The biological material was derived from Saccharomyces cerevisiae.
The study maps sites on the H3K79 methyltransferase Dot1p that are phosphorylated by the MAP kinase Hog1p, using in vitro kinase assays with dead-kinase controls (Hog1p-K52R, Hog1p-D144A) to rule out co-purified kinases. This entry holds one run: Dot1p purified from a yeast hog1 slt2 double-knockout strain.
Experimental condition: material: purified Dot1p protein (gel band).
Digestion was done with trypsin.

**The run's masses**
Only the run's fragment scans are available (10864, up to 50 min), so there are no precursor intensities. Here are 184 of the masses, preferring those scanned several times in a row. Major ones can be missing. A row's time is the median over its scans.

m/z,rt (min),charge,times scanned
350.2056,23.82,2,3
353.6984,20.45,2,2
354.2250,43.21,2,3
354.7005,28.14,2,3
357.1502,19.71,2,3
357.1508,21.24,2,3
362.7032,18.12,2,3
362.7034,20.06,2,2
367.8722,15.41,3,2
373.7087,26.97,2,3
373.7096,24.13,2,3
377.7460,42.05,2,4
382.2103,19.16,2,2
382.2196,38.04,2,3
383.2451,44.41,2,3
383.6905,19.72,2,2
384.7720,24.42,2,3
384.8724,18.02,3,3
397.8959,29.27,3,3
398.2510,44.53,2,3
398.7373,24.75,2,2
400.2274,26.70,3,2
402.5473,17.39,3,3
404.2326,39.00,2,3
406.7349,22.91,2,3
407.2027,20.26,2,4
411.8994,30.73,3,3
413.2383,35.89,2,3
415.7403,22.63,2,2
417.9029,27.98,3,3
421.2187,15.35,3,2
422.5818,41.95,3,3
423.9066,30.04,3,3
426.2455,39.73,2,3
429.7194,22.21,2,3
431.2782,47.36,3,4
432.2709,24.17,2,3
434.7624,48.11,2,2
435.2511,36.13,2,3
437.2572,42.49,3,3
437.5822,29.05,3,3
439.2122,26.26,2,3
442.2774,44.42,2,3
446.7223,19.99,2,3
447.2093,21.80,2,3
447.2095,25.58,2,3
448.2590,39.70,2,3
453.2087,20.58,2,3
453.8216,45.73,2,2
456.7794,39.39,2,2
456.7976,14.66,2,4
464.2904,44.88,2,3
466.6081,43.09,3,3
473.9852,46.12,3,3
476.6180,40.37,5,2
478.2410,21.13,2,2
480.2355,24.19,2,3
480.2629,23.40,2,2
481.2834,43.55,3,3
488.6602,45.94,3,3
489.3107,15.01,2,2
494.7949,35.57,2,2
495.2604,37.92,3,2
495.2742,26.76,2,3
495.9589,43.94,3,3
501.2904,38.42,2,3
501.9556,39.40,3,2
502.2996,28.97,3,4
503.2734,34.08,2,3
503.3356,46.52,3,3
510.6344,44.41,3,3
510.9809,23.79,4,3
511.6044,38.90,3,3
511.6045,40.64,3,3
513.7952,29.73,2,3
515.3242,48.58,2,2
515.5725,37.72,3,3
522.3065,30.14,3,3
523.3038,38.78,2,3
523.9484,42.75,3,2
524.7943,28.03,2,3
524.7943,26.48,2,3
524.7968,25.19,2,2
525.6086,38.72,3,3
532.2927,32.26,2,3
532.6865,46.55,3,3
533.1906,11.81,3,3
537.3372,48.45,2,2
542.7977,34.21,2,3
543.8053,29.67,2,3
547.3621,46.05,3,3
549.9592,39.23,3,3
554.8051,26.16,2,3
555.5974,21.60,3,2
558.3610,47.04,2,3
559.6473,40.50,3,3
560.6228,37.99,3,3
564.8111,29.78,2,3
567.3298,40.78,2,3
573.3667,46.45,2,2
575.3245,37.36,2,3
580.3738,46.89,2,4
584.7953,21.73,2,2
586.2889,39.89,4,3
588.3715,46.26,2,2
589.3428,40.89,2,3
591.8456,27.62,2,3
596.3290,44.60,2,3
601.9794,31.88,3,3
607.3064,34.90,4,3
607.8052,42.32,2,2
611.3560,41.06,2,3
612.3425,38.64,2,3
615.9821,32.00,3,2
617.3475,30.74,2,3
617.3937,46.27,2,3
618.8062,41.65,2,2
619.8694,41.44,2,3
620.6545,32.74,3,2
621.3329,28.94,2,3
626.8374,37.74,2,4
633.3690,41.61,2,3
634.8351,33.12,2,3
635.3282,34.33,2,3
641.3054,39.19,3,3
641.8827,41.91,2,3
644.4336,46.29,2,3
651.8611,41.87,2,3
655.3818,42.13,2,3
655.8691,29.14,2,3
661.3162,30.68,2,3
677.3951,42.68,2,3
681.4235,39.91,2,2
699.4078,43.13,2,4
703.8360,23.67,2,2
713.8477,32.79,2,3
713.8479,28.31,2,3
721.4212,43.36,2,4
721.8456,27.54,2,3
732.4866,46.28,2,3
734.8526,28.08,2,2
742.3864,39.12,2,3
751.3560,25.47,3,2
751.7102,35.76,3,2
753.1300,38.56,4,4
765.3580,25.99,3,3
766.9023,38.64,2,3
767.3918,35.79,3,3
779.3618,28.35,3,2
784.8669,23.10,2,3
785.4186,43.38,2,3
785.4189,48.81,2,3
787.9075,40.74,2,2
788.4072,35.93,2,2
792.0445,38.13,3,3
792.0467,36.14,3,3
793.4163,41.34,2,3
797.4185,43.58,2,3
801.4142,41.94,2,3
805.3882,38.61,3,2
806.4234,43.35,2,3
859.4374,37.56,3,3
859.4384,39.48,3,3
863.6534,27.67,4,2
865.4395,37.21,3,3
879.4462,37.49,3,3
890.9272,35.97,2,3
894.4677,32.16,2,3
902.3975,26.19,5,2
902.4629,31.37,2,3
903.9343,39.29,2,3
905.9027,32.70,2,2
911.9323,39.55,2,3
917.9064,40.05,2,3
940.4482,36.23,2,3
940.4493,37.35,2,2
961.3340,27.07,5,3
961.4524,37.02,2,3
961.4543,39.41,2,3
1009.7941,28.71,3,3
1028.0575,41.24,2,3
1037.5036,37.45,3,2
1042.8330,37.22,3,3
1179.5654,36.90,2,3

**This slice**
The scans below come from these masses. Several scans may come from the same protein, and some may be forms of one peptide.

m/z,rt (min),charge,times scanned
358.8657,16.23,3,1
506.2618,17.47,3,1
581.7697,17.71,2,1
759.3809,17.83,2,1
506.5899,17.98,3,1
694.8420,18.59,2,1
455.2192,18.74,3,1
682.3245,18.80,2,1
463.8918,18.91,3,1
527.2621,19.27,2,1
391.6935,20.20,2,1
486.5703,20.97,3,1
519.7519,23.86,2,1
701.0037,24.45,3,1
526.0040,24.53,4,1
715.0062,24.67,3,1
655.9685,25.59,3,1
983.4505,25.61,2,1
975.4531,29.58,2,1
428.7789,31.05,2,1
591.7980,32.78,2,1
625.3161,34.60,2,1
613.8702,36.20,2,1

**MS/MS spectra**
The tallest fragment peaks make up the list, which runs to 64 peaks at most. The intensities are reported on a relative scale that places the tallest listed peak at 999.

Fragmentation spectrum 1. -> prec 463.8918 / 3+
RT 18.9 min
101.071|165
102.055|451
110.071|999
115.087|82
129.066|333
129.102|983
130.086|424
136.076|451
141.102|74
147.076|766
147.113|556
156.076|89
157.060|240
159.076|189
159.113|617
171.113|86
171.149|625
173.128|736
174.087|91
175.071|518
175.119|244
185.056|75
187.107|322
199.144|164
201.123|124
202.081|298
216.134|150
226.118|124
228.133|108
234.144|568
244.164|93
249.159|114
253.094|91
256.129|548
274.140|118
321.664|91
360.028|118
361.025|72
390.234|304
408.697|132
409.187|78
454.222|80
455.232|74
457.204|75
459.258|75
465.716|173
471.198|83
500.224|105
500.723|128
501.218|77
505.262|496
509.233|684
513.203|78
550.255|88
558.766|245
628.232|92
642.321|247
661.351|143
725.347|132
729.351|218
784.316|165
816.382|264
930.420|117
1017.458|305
Identified fragments: 110.071 Imm-H; 129.102 y1-H2O; 130.086 y1-NH3; 147.076 a2; 147.113 y1; 157.060 b2-H2O; 171.149 int. VV-CO; 174.087 int. SN-CO; 175.071 b2; 187.107 y4-NH3 2+; 199.144 int. VV; 202.081 int. SN; 216.134 y2-H2O; 234.144 y2; 253.094 int. HN(+0.98); 256.129 b3-H2O; 274.140 b3; 321.664 y6 2+; 390.234 y4; 408.697 y8 2+; 457.204 y9-NH3 2+; 465.716 y9 2+; 500.224 y10-H2O 2+; 500.723 b10 2+; 505.262 y5; 509.233 y10 2+; 550.255 y11-NH3 2+; 558.766 y11 2+; 642.321 y6; 729.351 y7; 816.382 y8; 930.420 y9; 1017.458 y10
Ranking:
- SSVVSNSSHN(+0.98)GVSK | 99%
From: GTPase-activating protein BEM2/IPL2 (BEM2, P39960)

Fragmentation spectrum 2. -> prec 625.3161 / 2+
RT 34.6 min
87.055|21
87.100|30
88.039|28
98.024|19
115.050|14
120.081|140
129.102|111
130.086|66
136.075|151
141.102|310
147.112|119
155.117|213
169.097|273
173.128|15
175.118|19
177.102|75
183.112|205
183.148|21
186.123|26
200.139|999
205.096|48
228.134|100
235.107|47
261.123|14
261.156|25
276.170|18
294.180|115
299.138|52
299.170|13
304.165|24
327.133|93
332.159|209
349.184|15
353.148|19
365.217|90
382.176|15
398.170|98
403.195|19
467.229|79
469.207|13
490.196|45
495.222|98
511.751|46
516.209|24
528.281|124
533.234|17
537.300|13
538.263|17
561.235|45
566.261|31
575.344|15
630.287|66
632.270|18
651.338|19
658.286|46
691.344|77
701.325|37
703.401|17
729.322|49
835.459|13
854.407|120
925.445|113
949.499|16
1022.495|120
Identified fragments: 87.055 a1; 120.081 Imm-F; 129.102 y1-H2O; 130.086 y1-NH3; 136.075 Imm-Y; 141.102 int. PA-CO; 147.112 y1; 169.097 int. PA; 200.139 a2; 228.134 b2; 235.107 int. AY; 276.170 y2-H2O; 294.180 y2; 299.138 int. YY-CO; 327.133 int. YY; 332.159 int. PAY; 365.217 y3; 382.176 int. YAF; 398.170 int. AYY; 490.196 int. YYY; 495.222 int. PAYY; 511.751 y8 2+; 528.281 y4; 561.235 int. AYYY; 658.286 int. PAYYY; 691.344 y5; 729.322 int. PAYYYA; 854.407 y6; 925.445 y7; 1022.495 y8
Ranking:
- NIPAYYYAFK | 99%
From: GTPase-activating protein BEM2/IPL2 (BEM2, P39960)

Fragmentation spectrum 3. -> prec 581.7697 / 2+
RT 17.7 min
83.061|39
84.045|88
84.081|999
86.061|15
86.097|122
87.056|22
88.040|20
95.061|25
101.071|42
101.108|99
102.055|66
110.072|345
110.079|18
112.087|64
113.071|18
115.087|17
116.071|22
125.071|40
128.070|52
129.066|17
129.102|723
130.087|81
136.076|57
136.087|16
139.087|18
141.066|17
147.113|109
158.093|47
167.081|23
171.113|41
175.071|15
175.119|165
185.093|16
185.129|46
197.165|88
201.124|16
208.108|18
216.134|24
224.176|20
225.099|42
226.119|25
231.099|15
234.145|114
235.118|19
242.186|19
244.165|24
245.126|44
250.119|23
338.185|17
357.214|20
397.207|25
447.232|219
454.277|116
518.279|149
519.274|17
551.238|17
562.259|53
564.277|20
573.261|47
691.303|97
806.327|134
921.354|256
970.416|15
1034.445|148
Identified fragments: 84.045 Imm-E-H2O; 84.081 Imm-K-NH3; 86.097 Imm-L/I; 88.040 Imm-D; 101.071 Imm-Q; 101.108 a1; 102.055 Imm-E; 112.087 Imm-R-NH3; 158.093 y1-NH3; 175.119 y1; 224.176 b2-H2O; 242.186 b2; 245.126 y2-NH3; 357.214 b3; 447.232 y4; 562.259 y5; 573.261 parent-NH3 2+; 691.303 y6; 806.327 y7; 921.354 y8; 970.416 b9-H2O; 1034.445 y9
Ranking:
- KLDDEDGQSR | 99%
From: Nitrogen permease regulator 3 (NPR3, P38742)

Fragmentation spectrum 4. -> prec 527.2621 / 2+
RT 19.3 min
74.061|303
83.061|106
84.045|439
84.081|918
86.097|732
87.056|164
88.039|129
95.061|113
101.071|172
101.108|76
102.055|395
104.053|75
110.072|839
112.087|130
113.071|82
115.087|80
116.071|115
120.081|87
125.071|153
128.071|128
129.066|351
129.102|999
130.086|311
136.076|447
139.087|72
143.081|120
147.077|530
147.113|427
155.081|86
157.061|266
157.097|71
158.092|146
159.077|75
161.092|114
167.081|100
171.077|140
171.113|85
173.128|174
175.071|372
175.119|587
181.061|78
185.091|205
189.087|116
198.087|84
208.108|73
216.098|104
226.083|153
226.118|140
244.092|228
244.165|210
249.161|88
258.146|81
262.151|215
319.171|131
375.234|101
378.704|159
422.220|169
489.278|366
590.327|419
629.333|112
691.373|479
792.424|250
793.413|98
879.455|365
Identified fragments: 74.061 Imm-T; 86.097 Imm-L/I; 87.056 Imm-N; 112.087 Imm-R-NH3; 147.077 a2; 157.061 b2-H2O; 158.092 y1-NH3; 175.071 b2; 175.119 y1; 244.092 b3-H2O; 262.151 y2; 375.234 y3; 489.278 y4; 590.327 y5; 691.373 y6; 792.424 y7; 879.455 y8
Ranking:
- SSSTTTNISR | 99%
From: Nitrogen permease regulator 3 (NPR3, P38742)

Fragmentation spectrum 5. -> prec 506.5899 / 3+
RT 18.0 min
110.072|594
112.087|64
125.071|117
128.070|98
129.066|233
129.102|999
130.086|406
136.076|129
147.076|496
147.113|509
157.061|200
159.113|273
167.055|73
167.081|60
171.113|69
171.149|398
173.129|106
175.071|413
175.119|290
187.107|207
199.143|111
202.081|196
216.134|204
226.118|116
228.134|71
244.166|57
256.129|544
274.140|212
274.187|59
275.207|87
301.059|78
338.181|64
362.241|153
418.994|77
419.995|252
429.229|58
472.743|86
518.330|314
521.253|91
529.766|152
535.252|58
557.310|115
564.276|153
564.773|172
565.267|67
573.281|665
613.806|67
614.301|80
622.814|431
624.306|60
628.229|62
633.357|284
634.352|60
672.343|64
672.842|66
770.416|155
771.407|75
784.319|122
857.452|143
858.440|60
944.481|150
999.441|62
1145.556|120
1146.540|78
Relative to scan 1, this peptide measures about 128.09 Da heavier. Shared peaks include that scan's b2, b3 and y1. Moved by the same mass: scan 1's y2 to 362.241 (y3 here), y4 to 518.330 (y5 here), y5 to 633.357 (y6 here), y6 to 770.416 (y7 here), y7 to 857.452 (y8 here).
Identified fragments: 110.072 Imm-H; 129.102 y1-H2O; 130.086 y1-NH3; 147.076 a2; 147.113 y1; 157.061 b2-H2O; 159.113 int. SV-CO; 171.149 int. VV-CO; 175.071 b2; 187.107 int. SV; 199.143 int. VV; 202.081 int. SN; 216.134 int. SK; 256.129 b3-H2O; 274.140 b3; 275.207 y2; 362.241 y3; 429.229 y8 2+; 472.743 y9 2+; 518.330 y5; 521.253 y10-NH3 2+; 529.766 y10 2+; 564.276 y11-H2O 2+; 564.773 y11-NH3 2+; 573.281 y11 2+; 613.806 y12-H2O 2+; 614.301 y12-NH3 2+; 622.814 y12 2+; 633.357 y6; 672.343 y13 2+; 672.842 y13 2+ M+1; 770.416 y7; 857.452 y8; 944.481 y9; 1145.556 y11
Ranking:
- SSVVSNSSHN(+0.98)GVSKK | 99%
From: GTPase-activating protein BEM2/IPL2 (BEM2, P39960)

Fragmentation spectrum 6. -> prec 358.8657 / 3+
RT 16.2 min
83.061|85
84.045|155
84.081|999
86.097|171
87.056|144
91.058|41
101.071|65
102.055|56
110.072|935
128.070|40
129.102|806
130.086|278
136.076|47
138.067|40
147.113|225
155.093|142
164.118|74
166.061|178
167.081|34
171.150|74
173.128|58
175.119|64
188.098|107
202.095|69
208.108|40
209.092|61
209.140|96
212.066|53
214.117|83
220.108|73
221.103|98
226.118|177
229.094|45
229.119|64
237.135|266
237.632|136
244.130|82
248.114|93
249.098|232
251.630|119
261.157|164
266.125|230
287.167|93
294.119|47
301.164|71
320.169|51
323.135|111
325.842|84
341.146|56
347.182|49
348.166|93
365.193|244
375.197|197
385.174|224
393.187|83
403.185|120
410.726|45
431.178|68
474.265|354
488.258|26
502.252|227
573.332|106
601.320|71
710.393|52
Identified fragments: 84.045 Imm-Q-NH3; 84.081 Imm-K-NH3; 87.056 Imm-N; 101.071 Imm-Q; 110.072 Imm-H; 129.102 y1-H2O; 130.086 y1-NH3; 147.113 y1; 209.140 a2; 214.117 int. VN; 229.094 int. NN; 237.135 b2; 244.130 y2-NH3; 251.630 b4 2+; 261.157 y2; 266.125 int. HQ; 301.164 b5 2+; 325.842 y8 3+; 347.182 b3-H2O; 348.166 b3-NH3; 365.193 b3; 375.197 y3; 403.185 int. HQH; 474.265 y4; 488.258 y8 2+; 502.252 b4; 573.332 y5; 601.320 b5; 710.393 y6
Ranking:
- VHQHVVNNK | 99%
From: GTPase-activating protein BEM2/IPL2 (BEM2, P39960)

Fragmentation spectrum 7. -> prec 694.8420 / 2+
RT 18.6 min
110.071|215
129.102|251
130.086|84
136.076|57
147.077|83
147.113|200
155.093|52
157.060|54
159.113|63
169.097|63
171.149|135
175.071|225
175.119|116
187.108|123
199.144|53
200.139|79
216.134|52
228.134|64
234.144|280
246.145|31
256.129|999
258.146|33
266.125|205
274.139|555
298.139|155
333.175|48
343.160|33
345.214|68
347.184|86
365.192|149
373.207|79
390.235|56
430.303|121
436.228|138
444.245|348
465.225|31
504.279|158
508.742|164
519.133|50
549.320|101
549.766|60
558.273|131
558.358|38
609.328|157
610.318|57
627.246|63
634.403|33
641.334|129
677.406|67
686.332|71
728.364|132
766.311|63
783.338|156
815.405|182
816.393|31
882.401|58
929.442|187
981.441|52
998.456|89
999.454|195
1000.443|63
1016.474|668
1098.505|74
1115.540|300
Against scan 1, the neutral mass is about 0.98 Da lighter. Recurring here: scan 1's b2, b3, y1, y2 and y4. Shifted by that mass: that scan's y5 to 504.279, y6 to 641.334, y7 to 728.364, y8 to 815.405, y9 to 929.442.
Identified fragments: 110.071 Imm-H; 129.102 y1-H2O; 130.086 y1-NH3; 147.077 a2; 147.113 y1; 157.060 b2-H2O; 159.113 int. SV-CO; 169.097 int. SV-H2O; 171.149 int. VV-CO; 175.071 b2; 187.108 int. SV; 199.144 int. VV; 216.134 y2-H2O; 234.144 y2; 246.145 a3; 256.129 b3-H2O; 274.139 b3; 345.214 a4; 373.207 b4; 390.235 y4; 465.225 y9 2+; 504.279 y5; 508.742 y10 2+; 549.766 y11-NH3 2+; 558.273 y11 2+; 641.334 y6; 686.332 parent-NH3 2+; 728.364 y7; 815.405 y8; 929.442 y9; 981.441 b10-H2O; 998.456 y10-H2O; 999.454 b10; 1016.474 y10; 1098.505 y11-NH3; 1115.540 y11
Ranking:
- SSVVSNSSHNGVSK | 99%
From: GTPase-activating protein BEM2/IPL2 (BEM2, P39960)

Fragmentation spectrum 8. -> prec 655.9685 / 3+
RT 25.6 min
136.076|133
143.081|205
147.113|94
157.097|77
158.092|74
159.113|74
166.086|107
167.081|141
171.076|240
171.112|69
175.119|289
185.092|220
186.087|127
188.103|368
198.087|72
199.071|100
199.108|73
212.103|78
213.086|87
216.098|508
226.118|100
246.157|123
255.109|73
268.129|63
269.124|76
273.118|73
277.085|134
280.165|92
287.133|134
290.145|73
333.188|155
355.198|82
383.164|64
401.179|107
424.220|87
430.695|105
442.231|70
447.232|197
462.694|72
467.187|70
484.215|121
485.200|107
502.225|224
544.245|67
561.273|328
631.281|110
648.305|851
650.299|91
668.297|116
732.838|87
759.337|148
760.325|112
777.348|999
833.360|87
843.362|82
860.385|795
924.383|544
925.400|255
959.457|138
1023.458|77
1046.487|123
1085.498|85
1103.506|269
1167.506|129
Identified fragments: 157.097 int. PS-CO; 158.092 y1-NH3; 167.081 int. PS-H2O; 171.112 int. LG; 175.119 y1; 185.092 int. PS; 186.087 int. GQ; 188.103 a2; 198.087 b2-H2O; 199.071 b2-NH3; 199.108 int. TP; 216.098 b2; 246.157 y2; 255.109 b3-H2O; 269.124 int. TGQ-H2O; 273.118 b3; 277.085 int. M(+15.99)E; 287.133 int. TGQ; 333.188 y3; 355.198 int. PSLG; 383.164 b4-H2O; 401.179 b4; 430.695 y8-CH4SO 2+; 442.231 int. PSLGS; 447.232 y4; 462.694 y8 2+; 484.215 b5-H2O; 485.200 b5-NH3; 502.225 b5; 544.245 y5-NH3; 561.273 y5; 631.281 y6-NH3; 648.305 y6; 650.299 parent-NH3 3+; 668.297 b7-H2O; 732.838 y14 2+; 759.337 y7-H2O; 760.325 y7-NH3; 777.348 y7; 860.385 y8-CH4SO; 924.383 y8; 959.457 y9-CH4SO; 1023.458 y9; 1046.487 y10-CH4SO; 1103.506 y11-CH4SO; 1167.506 y11
Ranking:
- NTGQTPSLGSVM(+15.99)ESNNSAR | 99%
From: GTPase-activating protein BEM2/IPL2 (BEM2, P39960)

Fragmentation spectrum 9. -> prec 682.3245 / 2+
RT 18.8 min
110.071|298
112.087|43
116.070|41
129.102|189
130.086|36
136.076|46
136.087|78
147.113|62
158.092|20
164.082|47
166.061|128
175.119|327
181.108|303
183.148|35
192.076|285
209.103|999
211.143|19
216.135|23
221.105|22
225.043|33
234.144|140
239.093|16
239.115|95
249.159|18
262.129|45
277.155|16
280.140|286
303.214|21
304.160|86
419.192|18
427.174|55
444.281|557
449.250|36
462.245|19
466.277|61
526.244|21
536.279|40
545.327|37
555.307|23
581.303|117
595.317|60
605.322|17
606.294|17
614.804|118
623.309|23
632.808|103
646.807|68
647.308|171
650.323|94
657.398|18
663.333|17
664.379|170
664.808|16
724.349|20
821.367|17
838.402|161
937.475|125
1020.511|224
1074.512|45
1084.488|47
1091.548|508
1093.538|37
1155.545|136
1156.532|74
Identified fragments: 110.071 Imm-H; 112.087 Imm-R-NH3; 136.076 Imm-Y; 158.092 y1-NH3; 175.119 y1; 181.108 a2; 209.103 b2; 262.129 b3-H2O; 280.140 b3; 303.214 y2; 427.174 b4; 449.250 y3-NH3; 462.245 b5-CH4SO; 466.277 y3; 526.244 b5; 595.317 y4; 614.804 y10-CH4SO 2+; 646.807 y10 2+; 650.323 parent-CH4SO 2+; 821.367 y6-NH3; 838.402 y6; 937.475 y7; 1020.511 y8-CH4SO; 1091.548 y9-CH4SO; 1155.545 y9
Ranking:
- AHAM(+15.99)VNEEYKR | 99%
From: GTPase-activating protein BEM2/IPL2 (BEM2, P39960)

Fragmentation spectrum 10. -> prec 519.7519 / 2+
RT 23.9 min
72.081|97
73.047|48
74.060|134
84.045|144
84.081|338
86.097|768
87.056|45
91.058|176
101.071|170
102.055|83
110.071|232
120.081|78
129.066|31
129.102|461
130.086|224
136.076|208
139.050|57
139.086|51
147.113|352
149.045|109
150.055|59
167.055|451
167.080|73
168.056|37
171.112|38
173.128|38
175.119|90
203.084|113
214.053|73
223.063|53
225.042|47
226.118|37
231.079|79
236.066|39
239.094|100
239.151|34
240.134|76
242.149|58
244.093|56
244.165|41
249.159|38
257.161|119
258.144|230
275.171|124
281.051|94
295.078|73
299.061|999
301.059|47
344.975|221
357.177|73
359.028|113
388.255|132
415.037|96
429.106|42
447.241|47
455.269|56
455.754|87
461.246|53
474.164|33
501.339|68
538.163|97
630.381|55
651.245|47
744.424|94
Identified fragments: 84.045 Imm-E-H2O; 84.081 Imm-K-NH3; 86.097 Imm-L/I; 87.056 Imm-N; 101.071 Imm-Q; 102.055 Imm-E; 129.102 y1-H2O; 130.086 y1-NH3; 147.113 y1; 231.079 b2-CH4SO; 257.161 y2-H2O; 258.144 y2-NH3; 275.171 y2; 295.078 b2; 357.177 int. NEL; 388.255 y3; 474.164 b4-CH4SO; 501.339 y4; 538.163 b4; 630.381 y5; 651.245 b5; 744.424 y6
Ranking:
- M(+15.99)M(+15.99)NELLQK | 99%
From: GTPase-activating protein BEM2/IPL2 (BEM2, P39960)

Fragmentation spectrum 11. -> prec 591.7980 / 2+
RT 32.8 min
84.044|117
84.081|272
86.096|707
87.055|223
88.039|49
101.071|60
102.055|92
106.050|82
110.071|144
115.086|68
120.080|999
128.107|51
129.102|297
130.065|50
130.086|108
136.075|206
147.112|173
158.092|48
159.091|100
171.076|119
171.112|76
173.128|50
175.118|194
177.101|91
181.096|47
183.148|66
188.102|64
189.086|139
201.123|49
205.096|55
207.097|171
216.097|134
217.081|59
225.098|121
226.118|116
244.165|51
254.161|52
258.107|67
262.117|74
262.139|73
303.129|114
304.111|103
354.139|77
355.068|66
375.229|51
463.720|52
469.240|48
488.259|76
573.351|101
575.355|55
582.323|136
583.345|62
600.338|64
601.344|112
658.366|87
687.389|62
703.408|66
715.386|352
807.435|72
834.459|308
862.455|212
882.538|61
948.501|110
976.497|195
Identified fragments: 86.096 Imm-L/I; 87.055 Imm-N; 88.039 y1-H2O; 106.050 y1; 120.080 Imm-F; 171.112 int. IG; 173.128 int. SI-CO; 177.101 int. GF-CO; 188.102 int. NT-CO; 189.086 y2-H2O; 201.123 int. SI; 205.096 int. GF; 207.097 y2; 216.097 int. NT; 254.161 b2; 262.117 int. FN; 303.129 y3-H2O; 304.111 y3-NH3; 488.259 b4; 573.351 a5; 601.344 b5; 658.366 b6; 687.389 a7; 715.386 b7; 834.459 a8; 862.455 b8; 948.501 a9; 976.497 b9
Ranking:
- RPFSIGGFNTS | 99%
From: GTPase-activating protein BEM2/IPL2 (BEM2, P39960)

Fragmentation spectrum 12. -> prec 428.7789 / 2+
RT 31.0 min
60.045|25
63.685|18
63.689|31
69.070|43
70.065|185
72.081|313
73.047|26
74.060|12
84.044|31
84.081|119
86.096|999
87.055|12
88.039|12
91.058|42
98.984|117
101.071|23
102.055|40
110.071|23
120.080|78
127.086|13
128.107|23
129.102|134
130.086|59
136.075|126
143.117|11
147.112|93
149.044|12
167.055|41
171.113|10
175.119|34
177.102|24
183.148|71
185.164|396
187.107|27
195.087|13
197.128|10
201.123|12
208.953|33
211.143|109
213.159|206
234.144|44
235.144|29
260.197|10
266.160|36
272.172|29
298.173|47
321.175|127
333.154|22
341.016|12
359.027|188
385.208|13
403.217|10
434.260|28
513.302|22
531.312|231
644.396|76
Identified fragments: 60.045 Imm-S; 70.065 Imm-P; 72.081 Imm-V; 84.081 Imm-K-NH3; 86.096 Imm-L/I; 129.102 y1-H2O; 130.086 y1-NH3; 147.112 y1; 183.148 int. IP-CO; 185.164 a2; 201.123 int. LS; 211.143 int. IP; 213.159 b2; 234.144 y2; 266.160 y5 2+; 298.173 int. PLS; 321.175 y3; 385.208 int. PLSS; 434.260 y4; 513.302 y5-H2O; 531.312 y5; 644.396 y6
Ranking:
- IVIPLSSK | 99%
From: Nitrogen permease regulator 3 (NPR3, P38742)

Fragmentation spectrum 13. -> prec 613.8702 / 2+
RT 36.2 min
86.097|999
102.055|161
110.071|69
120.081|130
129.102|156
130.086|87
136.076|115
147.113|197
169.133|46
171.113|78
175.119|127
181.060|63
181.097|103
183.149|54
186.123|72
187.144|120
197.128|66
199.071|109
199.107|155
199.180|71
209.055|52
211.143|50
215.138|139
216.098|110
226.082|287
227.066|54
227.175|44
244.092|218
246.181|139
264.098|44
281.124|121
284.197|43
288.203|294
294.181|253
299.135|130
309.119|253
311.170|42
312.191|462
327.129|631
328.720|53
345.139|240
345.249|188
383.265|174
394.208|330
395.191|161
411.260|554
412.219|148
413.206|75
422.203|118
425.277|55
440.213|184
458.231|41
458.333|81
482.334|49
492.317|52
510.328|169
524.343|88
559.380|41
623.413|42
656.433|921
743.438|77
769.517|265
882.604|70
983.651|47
Identified fragments: 86.097 Imm-L/I; 102.055 a1; 129.102 y1-H2O; 130.086 y1-NH3; 147.113 y1; 171.113 int. PT-CO; 181.097 int. PT-H2O; 183.149 int. IP-CO; 187.144 int. TL-CO; 197.128 int. TL-H2O; 199.107 int. PT; 199.180 int. LI-CO; 211.143 int. IP; 215.138 int. TL; 216.098 a2; 226.082 b2-H2O; 227.066 b2-NH3; 227.175 int. LI; 244.092 b2; 246.181 y2; 294.181 int. IPT-H2O; 312.191 int. IPT; 327.129 b3-H2O; 328.720 y6 2+; 345.139 b3; 345.249 y3; 411.260 int. PTIV; 425.277 int. TLIP; 440.213 b4-H2O; 458.333 y4; 510.328 int. PTIVV; 559.380 y5; 656.433 y6; 769.517 y7; 882.604 y8; 983.651 y9
Ranking:
- ENTLIPTIVVK | 99%
From: GTPase-activating protein BEM2/IPL2 (BEM2, P39960)

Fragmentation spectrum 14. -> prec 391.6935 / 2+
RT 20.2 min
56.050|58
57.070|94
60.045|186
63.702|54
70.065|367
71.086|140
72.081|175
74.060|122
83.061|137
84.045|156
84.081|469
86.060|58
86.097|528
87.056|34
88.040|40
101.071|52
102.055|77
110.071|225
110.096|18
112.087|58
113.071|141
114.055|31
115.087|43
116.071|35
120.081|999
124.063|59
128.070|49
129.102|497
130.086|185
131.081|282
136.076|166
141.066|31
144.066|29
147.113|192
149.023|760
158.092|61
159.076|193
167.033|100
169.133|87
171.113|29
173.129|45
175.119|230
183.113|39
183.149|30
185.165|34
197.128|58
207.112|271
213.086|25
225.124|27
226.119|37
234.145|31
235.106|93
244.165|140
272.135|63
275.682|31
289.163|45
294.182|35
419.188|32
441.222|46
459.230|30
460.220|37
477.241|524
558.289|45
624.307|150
Identified fragments: 60.045 Imm-S; 74.060 Imm-T; 87.056 Imm-N; 112.087 Imm-R-NH3; 120.081 Imm-F; 131.081 a2; 141.066 b2-H2O; 158.092 y1-NH3; 159.076 b2; 175.119 y1; 272.135 y2-NH3; 289.163 y2; 459.230 y4-H2O; 460.220 y4-NH3; 477.241 y4; 624.307 y5
Ranking:
- ASFSTNR | 95%
From: GTPase-activating protein BEM2/IPL2 (BEM2, P39960)

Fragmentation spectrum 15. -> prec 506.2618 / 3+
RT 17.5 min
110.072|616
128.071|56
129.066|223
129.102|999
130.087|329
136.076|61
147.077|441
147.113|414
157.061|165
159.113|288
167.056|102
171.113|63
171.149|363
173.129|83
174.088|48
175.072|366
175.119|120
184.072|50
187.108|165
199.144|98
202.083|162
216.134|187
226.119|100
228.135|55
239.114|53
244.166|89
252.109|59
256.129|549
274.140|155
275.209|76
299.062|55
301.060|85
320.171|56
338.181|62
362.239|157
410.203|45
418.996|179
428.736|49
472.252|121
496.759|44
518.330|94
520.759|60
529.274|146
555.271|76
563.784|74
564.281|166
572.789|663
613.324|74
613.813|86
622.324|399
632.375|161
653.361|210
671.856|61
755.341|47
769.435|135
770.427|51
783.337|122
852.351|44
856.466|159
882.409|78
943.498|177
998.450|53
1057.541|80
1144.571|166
Relative to scan 5, the neutral mass is about 0.98 Da lighter. Shared peaks include that scan's b2, b3, y1, y2, y3 and y5. Shifted by that mass, divided by the ion's charge: that scan's y6 to 632.375, y7 to 769.435, y8 to 856.466, y8 2+ to 428.736, y9 to 943.498.
Identified fragments: 110.072 Imm-H; 129.102 y1-H2O; 130.087 y1-NH3; 147.077 a2; 147.113 y1; 157.061 b2-H2O; 159.113 int. SV-CO; 171.149 int. VV-CO; 174.088 int. SN-CO; 175.072 b2; 184.072 int. SN-H2O; 187.108 int. SV; 199.144 int. VV; 202.083 int. SN; 216.134 int. SK; 252.109 int. HN; 256.129 b3-H2O; 274.140 b3; 275.209 y2; 362.239 y3; 428.736 y8 2+; 472.252 y9 2+; 518.330 y5; 520.759 y10-NH3 2+; 529.274 y10 2+; 563.784 y11-H2O 2+; 564.281 y11-NH3 2+; 572.789 y11 2+; 613.324 y12-H2O 2+; 613.813 y12-NH3 2+; 622.324 y12 2+; 632.375 y6; 671.856 y13 2+; 769.435 y7; 856.466 y8; 943.498 y9; 1057.541 y10; 1144.571 y11
Ranking:
- SSVVSNSSHNGVSKK | 99%
From: GTPase-activating protein BEM2/IPL2 (BEM2, P39960)

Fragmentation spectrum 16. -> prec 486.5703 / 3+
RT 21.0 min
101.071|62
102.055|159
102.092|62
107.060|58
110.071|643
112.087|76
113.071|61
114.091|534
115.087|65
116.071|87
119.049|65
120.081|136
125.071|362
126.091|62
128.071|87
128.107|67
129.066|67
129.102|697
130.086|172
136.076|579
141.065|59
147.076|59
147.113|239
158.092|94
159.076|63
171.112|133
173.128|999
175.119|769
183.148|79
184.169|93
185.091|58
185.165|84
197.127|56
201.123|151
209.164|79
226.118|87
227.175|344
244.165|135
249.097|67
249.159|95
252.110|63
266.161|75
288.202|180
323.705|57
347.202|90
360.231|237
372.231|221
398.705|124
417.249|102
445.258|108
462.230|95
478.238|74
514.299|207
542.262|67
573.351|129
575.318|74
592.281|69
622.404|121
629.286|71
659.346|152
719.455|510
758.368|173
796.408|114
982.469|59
Identified fragments: 101.071 Imm-Q; 102.055 Imm-E; 110.071 Imm-H; 112.087 Imm-R-NH3; 158.092 y1-NH3; 173.128 a2; 175.119 y1; 201.123 b2; 288.202 y2; 398.705 y6 2+; 417.249 y3; 542.262 y9 2+; 659.346 y5; 796.408 y6; 982.469 y8
Ranking:
- SLSSTGEHNQELR | 99%
From: Nitrogen permease regulator 3 (NPR3, P38742)

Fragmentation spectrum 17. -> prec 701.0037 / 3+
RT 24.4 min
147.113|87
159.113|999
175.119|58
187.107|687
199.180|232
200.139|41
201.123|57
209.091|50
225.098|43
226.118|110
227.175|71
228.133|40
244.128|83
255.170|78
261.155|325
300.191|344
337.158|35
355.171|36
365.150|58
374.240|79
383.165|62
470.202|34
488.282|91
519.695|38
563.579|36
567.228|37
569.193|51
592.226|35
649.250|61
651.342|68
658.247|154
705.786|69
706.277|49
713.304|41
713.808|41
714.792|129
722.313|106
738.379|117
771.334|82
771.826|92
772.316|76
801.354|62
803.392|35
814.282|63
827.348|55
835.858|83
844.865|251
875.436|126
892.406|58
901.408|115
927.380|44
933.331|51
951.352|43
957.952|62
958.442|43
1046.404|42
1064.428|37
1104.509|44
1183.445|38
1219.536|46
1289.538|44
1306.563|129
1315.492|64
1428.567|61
Identified fragments: 147.113 y1; 159.113 a2; 187.107 b2; 199.180 int. II-CO; 200.139 int. NI-CO; 201.123 int. IS; 225.098 int. HS; 227.175 int. II; 228.133 int. NI; 244.128 y2-NH3; 261.155 y2; 300.191 b3; 374.240 y3; 383.165 int. SGTH; 488.282 y4; 651.342 y5; 713.304 y12-H2O 2+; 713.808 y12-NH3 2+; 722.313 y12 2+; 738.379 y6; 801.354 y14 2+; 835.858 y15-H2O 2+; 844.865 y15 2+; 875.436 y7; 892.406 y16-H2O 2+; 901.408 y16 2+; 957.952 y17 2+; 1104.509 y9; 1219.536 y10; 1289.538 y11-NH3; 1306.563 y11
Ranking:
- SVIISGTHSDNDHSYNINK | 99%
From: GTPase-activating protein BEM2/IPL2 (BEM2, P39960)

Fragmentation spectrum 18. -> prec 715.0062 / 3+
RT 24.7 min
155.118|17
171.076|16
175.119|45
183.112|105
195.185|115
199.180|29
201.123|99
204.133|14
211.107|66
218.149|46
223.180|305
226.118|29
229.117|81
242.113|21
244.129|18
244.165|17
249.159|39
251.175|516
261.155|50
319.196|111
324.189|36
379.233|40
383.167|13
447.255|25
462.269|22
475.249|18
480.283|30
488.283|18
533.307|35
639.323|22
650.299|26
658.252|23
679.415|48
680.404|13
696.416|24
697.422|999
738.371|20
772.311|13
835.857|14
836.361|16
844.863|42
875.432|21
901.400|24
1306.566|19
Identified fragments: 201.123 a2; 211.107 b2-H2O; 229.117 b2; 244.129 y2-NH3; 261.155 y2; 324.189 b3-H2O; 488.283 y4; 738.371 y6; 835.857 y15-H2O 2+; 836.361 y15-NH3 2+; 844.863 y15 2+; 875.432 y7; 901.400 y16 2+; 1306.566 y11
Ranking:
- (+42.01)-SVIISGTHSDNDHSYNINK | 40%
From: GTPase-activating protein BEM2/IPL2 (BEM2, P39960), if the peptide is right

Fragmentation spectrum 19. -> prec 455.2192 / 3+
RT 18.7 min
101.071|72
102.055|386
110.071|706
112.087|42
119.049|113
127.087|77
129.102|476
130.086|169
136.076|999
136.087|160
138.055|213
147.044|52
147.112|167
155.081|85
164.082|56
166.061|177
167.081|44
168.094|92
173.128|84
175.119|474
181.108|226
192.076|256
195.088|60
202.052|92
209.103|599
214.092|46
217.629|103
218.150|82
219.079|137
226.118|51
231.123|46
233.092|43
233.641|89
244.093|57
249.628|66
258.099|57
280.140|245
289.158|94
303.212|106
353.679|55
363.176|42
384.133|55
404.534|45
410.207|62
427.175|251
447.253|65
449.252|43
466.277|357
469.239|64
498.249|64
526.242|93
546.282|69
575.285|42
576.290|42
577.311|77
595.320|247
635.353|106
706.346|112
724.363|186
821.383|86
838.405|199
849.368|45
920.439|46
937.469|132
Same neutral mass as scan 9, in a different charge state and at about the same time. The peaks in common include scan 9's b4, b5, y1, y2, y3, y4, y6 and y7.
Identified fragments: 102.055 Imm-E; 110.071 Imm-H; 112.087 Imm-R-NH3; 136.076 Imm-Y; 175.119 y1; 181.108 a2; 209.103 b2; 214.092 b4 2+; 219.079 int. AM(+15.99); 233.641 y3 2+; 244.093 int. NE; 280.140 b3; 289.158 y4-H2O 2+; 303.212 y2; 353.679 y5-H2O 2+; 363.176 b4-CH4SO; 427.175 b4; 449.252 y3-NH3; 466.277 y3; 469.239 y7 2+; 498.249 a5; 526.242 b5; 576.290 b6-CH4SO; 577.311 y4-H2O; 595.320 y4; 706.346 y5-H2O; 724.363 y5; 821.383 y6-NH3; 838.405 y6; 920.439 y7-NH3; 937.469 y7
Ranking:
- AHAM(+15.99)VNEEYKR | 99%
From: GTPase-activating protein BEM2/IPL2 (BEM2, P39960)

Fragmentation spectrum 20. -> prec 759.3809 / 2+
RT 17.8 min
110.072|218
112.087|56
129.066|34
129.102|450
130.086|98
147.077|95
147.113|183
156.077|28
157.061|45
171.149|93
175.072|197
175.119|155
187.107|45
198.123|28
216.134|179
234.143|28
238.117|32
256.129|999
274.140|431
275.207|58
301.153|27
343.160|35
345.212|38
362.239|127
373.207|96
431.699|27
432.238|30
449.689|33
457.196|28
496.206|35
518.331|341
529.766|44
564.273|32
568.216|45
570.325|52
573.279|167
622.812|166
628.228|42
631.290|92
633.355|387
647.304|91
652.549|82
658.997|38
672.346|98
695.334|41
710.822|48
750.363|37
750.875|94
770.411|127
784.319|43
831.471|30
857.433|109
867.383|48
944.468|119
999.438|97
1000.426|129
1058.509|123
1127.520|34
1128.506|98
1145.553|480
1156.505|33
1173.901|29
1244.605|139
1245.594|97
Same neutral mass as scan 5, in a different charge state and at about the same time. Shared peaks include that scan's y7, y8, y9, y10 2+, y11, y11 2+, y12 2+ and y13 2+.
Identified fragments: 110.072 Imm-H; 129.102 y1-H2O; 130.086 y1-NH3; 147.077 a2; 147.113 y1; 157.061 b2-H2O; 175.072 b2; 187.107 int. SV; 198.123 int. SK-H2O; 216.134 int. SK; 256.129 b3-H2O; 274.140 b3; 275.207 y2; 345.212 y3-NH3; 362.239 y3; 373.207 b4; 518.331 y5; 529.766 y10 2+; 564.273 y11-H2O 2+; 573.279 y11 2+; 622.812 y12 2+; 633.355 y6; 672.346 y13 2+; 750.363 parent-H2O 2+; 750.875 parent-NH3 2+; 770.411 y7; 857.433 y8; 867.383 b9-H2O; 944.468 y9; 1000.426 b10; 1058.509 y10; 1128.506 y11-NH3; 1145.553 y11; 1156.505 b12; 1244.605 y12
Ranking:
- SSVVSNSSHN(+0.98)GVSKK | 99%
From: GTPase-activating protein BEM2/IPL2 (BEM2, P39960)

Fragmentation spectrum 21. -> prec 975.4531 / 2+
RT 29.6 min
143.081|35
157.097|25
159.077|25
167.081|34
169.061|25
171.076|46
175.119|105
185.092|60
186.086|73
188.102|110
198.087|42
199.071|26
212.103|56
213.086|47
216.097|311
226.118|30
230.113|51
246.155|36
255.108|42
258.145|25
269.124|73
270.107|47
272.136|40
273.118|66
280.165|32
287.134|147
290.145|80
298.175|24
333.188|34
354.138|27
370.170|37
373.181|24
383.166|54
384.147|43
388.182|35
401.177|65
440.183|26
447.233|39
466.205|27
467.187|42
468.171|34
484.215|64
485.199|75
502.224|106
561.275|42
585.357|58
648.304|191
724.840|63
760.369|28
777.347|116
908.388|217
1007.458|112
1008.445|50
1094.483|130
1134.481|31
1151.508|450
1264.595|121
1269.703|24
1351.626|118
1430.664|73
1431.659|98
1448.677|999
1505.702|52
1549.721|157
Relative to scan 8, the neutral mass is about 15.99 Da lighter. Recurring here: that scan's b5, y1, y2, y3, y4, y5, y6 and y7. Moved by the same mass, divided by the ion's charge: scan 8's y8 to 908.388, y9 to 1007.458, y11 to 1151.508, y14 2+ to 724.840.
Identified fragments: 157.097 int. PS-CO; 159.077 int. TG; 167.081 int. PS-H2O; 175.119 y1; 185.092 int. PS; 186.086 int. GQ; 188.102 a2; 198.087 b2-H2O; 199.071 b2-NH3; 212.103 int. QT-H2O; 216.097 b2; 230.113 int. QT; 246.155 y2; 255.108 b3-H2O; 258.145 int. SLG; 269.124 int. TGQ-H2O; 273.118 b3; 280.165 int. PSL-H2O; 287.134 int. TGQ; 298.175 int. PSL; 333.188 y3; 373.181 a4; 383.166 b4-H2O; 384.147 b4-NH3; 388.182 int. TGQT; 401.177 b4; 447.233 y4; 484.215 b5-H2O; 485.199 b5-NH3; 502.224 b5; 561.275 y5; 648.304 y6; 724.840 y14 2+; 777.347 y7; 908.388 y8; 1007.458 y9; 1094.483 y10; 1134.481 y11-NH3; 1151.508 y11; 1264.595 y12; 1351.626 y13; 1430.664 y14-H2O; 1431.659 y14-NH3; 1448.677 y14; 1549.721 y15
Ranking:
- NTGQTPSLGSVMESNNSAR | 99%
From: GTPase-activating protein BEM2/IPL2 (BEM2, P39960)

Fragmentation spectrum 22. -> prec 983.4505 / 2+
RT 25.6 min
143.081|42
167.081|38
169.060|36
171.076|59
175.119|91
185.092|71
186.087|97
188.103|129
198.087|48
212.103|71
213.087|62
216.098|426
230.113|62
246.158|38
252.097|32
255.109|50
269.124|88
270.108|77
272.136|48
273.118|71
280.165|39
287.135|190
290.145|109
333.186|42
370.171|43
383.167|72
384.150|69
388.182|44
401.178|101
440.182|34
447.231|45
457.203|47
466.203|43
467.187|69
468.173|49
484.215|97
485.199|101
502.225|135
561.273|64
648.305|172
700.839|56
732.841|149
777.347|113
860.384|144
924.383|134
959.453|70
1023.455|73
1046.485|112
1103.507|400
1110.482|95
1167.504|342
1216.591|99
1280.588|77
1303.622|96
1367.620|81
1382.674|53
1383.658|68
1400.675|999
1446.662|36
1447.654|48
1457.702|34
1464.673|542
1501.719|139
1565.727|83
The same neutral mass as scan 8, in a different charge state and at about the same time. The peaks in common include scan 8's y4, y5, y6, y7, y8, y9, y11 and y14 2+.
Identified fragments: 167.081 int. PS-H2O; 175.119 y1; 185.092 int. PS; 186.087 int. GQ; 188.103 a2; 198.087 b2-H2O; 212.103 int. QT-H2O; 216.098 b2; 230.113 int. QT; 246.158 y2; 255.109 b3-H2O; 269.124 int. TGQ-H2O; 273.118 b3; 287.135 int. TGQ; 333.186 y3; 383.167 b4-H2O; 384.150 b4-NH3; 388.182 int. TGQT; 401.178 b4; 447.231 y4; 484.215 b5-H2O; 485.199 b5-NH3; 502.225 b5; 561.273 y5; 648.305 y6; 700.839 y14-CH4SO 2+; 732.841 y14 2+; 777.347 y7; 860.384 y8-CH4SO; 924.383 y8; 959.453 y9-CH4SO; 1023.455 y9; 1046.485 y10-CH4SO; 1103.507 y11-CH4SO; 1110.482 y10; 1167.504 y11; 1216.591 y12-CH4SO; 1280.588 y12; 1303.622 y13-CH4SO; 1367.620 y13; 1400.675 y14-CH4SO; 1446.662 y14-H2O; 1447.654 y14-NH3; 1464.673 y14; 1501.719 y15-CH4SO; 1565.727 y15
Ranking:
- NTGQTPSLGSVM(+15.99)ESNNSAR | 99%
From: GTPase-activating protein BEM2/IPL2 (BEM2, P39960)

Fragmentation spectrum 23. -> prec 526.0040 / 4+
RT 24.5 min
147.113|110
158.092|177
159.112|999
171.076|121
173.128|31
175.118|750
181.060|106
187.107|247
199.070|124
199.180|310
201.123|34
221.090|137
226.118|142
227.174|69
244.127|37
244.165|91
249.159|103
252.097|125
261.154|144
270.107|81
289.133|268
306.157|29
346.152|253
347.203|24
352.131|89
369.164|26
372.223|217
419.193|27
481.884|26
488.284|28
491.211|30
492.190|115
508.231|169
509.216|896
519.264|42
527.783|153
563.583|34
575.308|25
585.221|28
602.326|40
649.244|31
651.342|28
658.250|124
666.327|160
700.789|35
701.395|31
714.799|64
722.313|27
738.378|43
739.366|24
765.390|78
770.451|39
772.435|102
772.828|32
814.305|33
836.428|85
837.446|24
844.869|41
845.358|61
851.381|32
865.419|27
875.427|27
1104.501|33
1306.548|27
Same neutral mass as scan 17, in a different charge state and at about the same time. Shared peaks include that scan's y4, y5, y6, y7, y9, y11, y12 2+ and y15 2+.
Identified fragments: 147.113 y1; 159.112 a2; 187.107 b2; 244.127 y2-NH3; 261.154 y2; 481.884 y12 3+; 488.284 y4; 563.583 y15 3+; 651.342 y5; 722.313 y12 2+; 738.378 y6; 772.828 y13 2+; 844.869 y15 2+; 875.427 y7; 1104.501 y9; 1306.548 y11
Ranking:
- SVIISGTHSDNDHSYNINK | 99%
From: GTPase-activating protein BEM2/IPL2 (BEM2, P39960)

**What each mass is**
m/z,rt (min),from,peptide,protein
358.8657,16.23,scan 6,VHQHVVNNK,BEM2
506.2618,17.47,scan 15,SSVVSNSSHNGVSKK,BEM2
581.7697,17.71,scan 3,KLDDEDGQSR,NPR3
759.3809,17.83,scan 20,SSVVSNSSHN(+0.98)GVSKK,BEM2
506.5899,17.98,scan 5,SSVVSNSSHN(+0.98)GVSKK,BEM2
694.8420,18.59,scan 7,SSVVSNSSHNGVSK,BEM2
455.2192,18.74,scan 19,AHAM(+15.99)VNEEYKR,BEM2
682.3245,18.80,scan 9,AHAM(+15.99)VNEEYKR,BEM2
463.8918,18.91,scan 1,SSVVSNSSHN(+0.98)GVSK,BEM2
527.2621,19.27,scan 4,SSSTTTNISR,NPR3
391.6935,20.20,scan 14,ASFSTNR,BEM2
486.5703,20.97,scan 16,SLSSTGEHNQELR,NPR3
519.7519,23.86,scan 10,M(+15.99)M(+15.99)NELLQK,BEM2
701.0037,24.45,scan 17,SVIISGTHSDNDHSYNINK,BEM2
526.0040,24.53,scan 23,SVIISGTHSDNDHSYNINK,BEM2
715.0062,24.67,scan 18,(+42.01)-SVIISGTHSDNDHSYNINK (only a guess),"BEM2, if the peptide is right"
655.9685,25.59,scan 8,NTGQTPSLGSVM(+15.99)ESNNSAR,BEM2
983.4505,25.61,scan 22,NTGQTPSLGSVM(+15.99)ESNNSAR,BEM2
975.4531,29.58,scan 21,NTGQTPSLGSVMESNNSAR,BEM2
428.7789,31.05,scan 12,IVIPLSSK,NPR3
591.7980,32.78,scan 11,RPFSIGGFNTS,BEM2
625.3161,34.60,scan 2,NIPAYYYAFK,BEM2
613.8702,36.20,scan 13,ENTLIPTIVVK,BEM2

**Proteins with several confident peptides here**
- Scans 1, 2, 5, 6, 7, 8, 9, 10, 11, 13, 14, 15, 17, 19, 20, 21, 22 and 23: 11 peptides of GTPase-activating protein BEM2/IPL2 (BEM2, P39960). These scans cover residues 1768-1805, 1812-1833, 1840-1850, 1908-1917, 1976-1986, 2074-2092 and 2111-2119 of its 2167 residues. Scan 18 may belong here too.
- Scans 3, 4, 12 and 16: 4 peptides of Nitrogen permease regulator 3 (NPR3, P38742). These scans cover residues 312-324, 456-465, 836-843 and 996-1005 of its 1146 residues.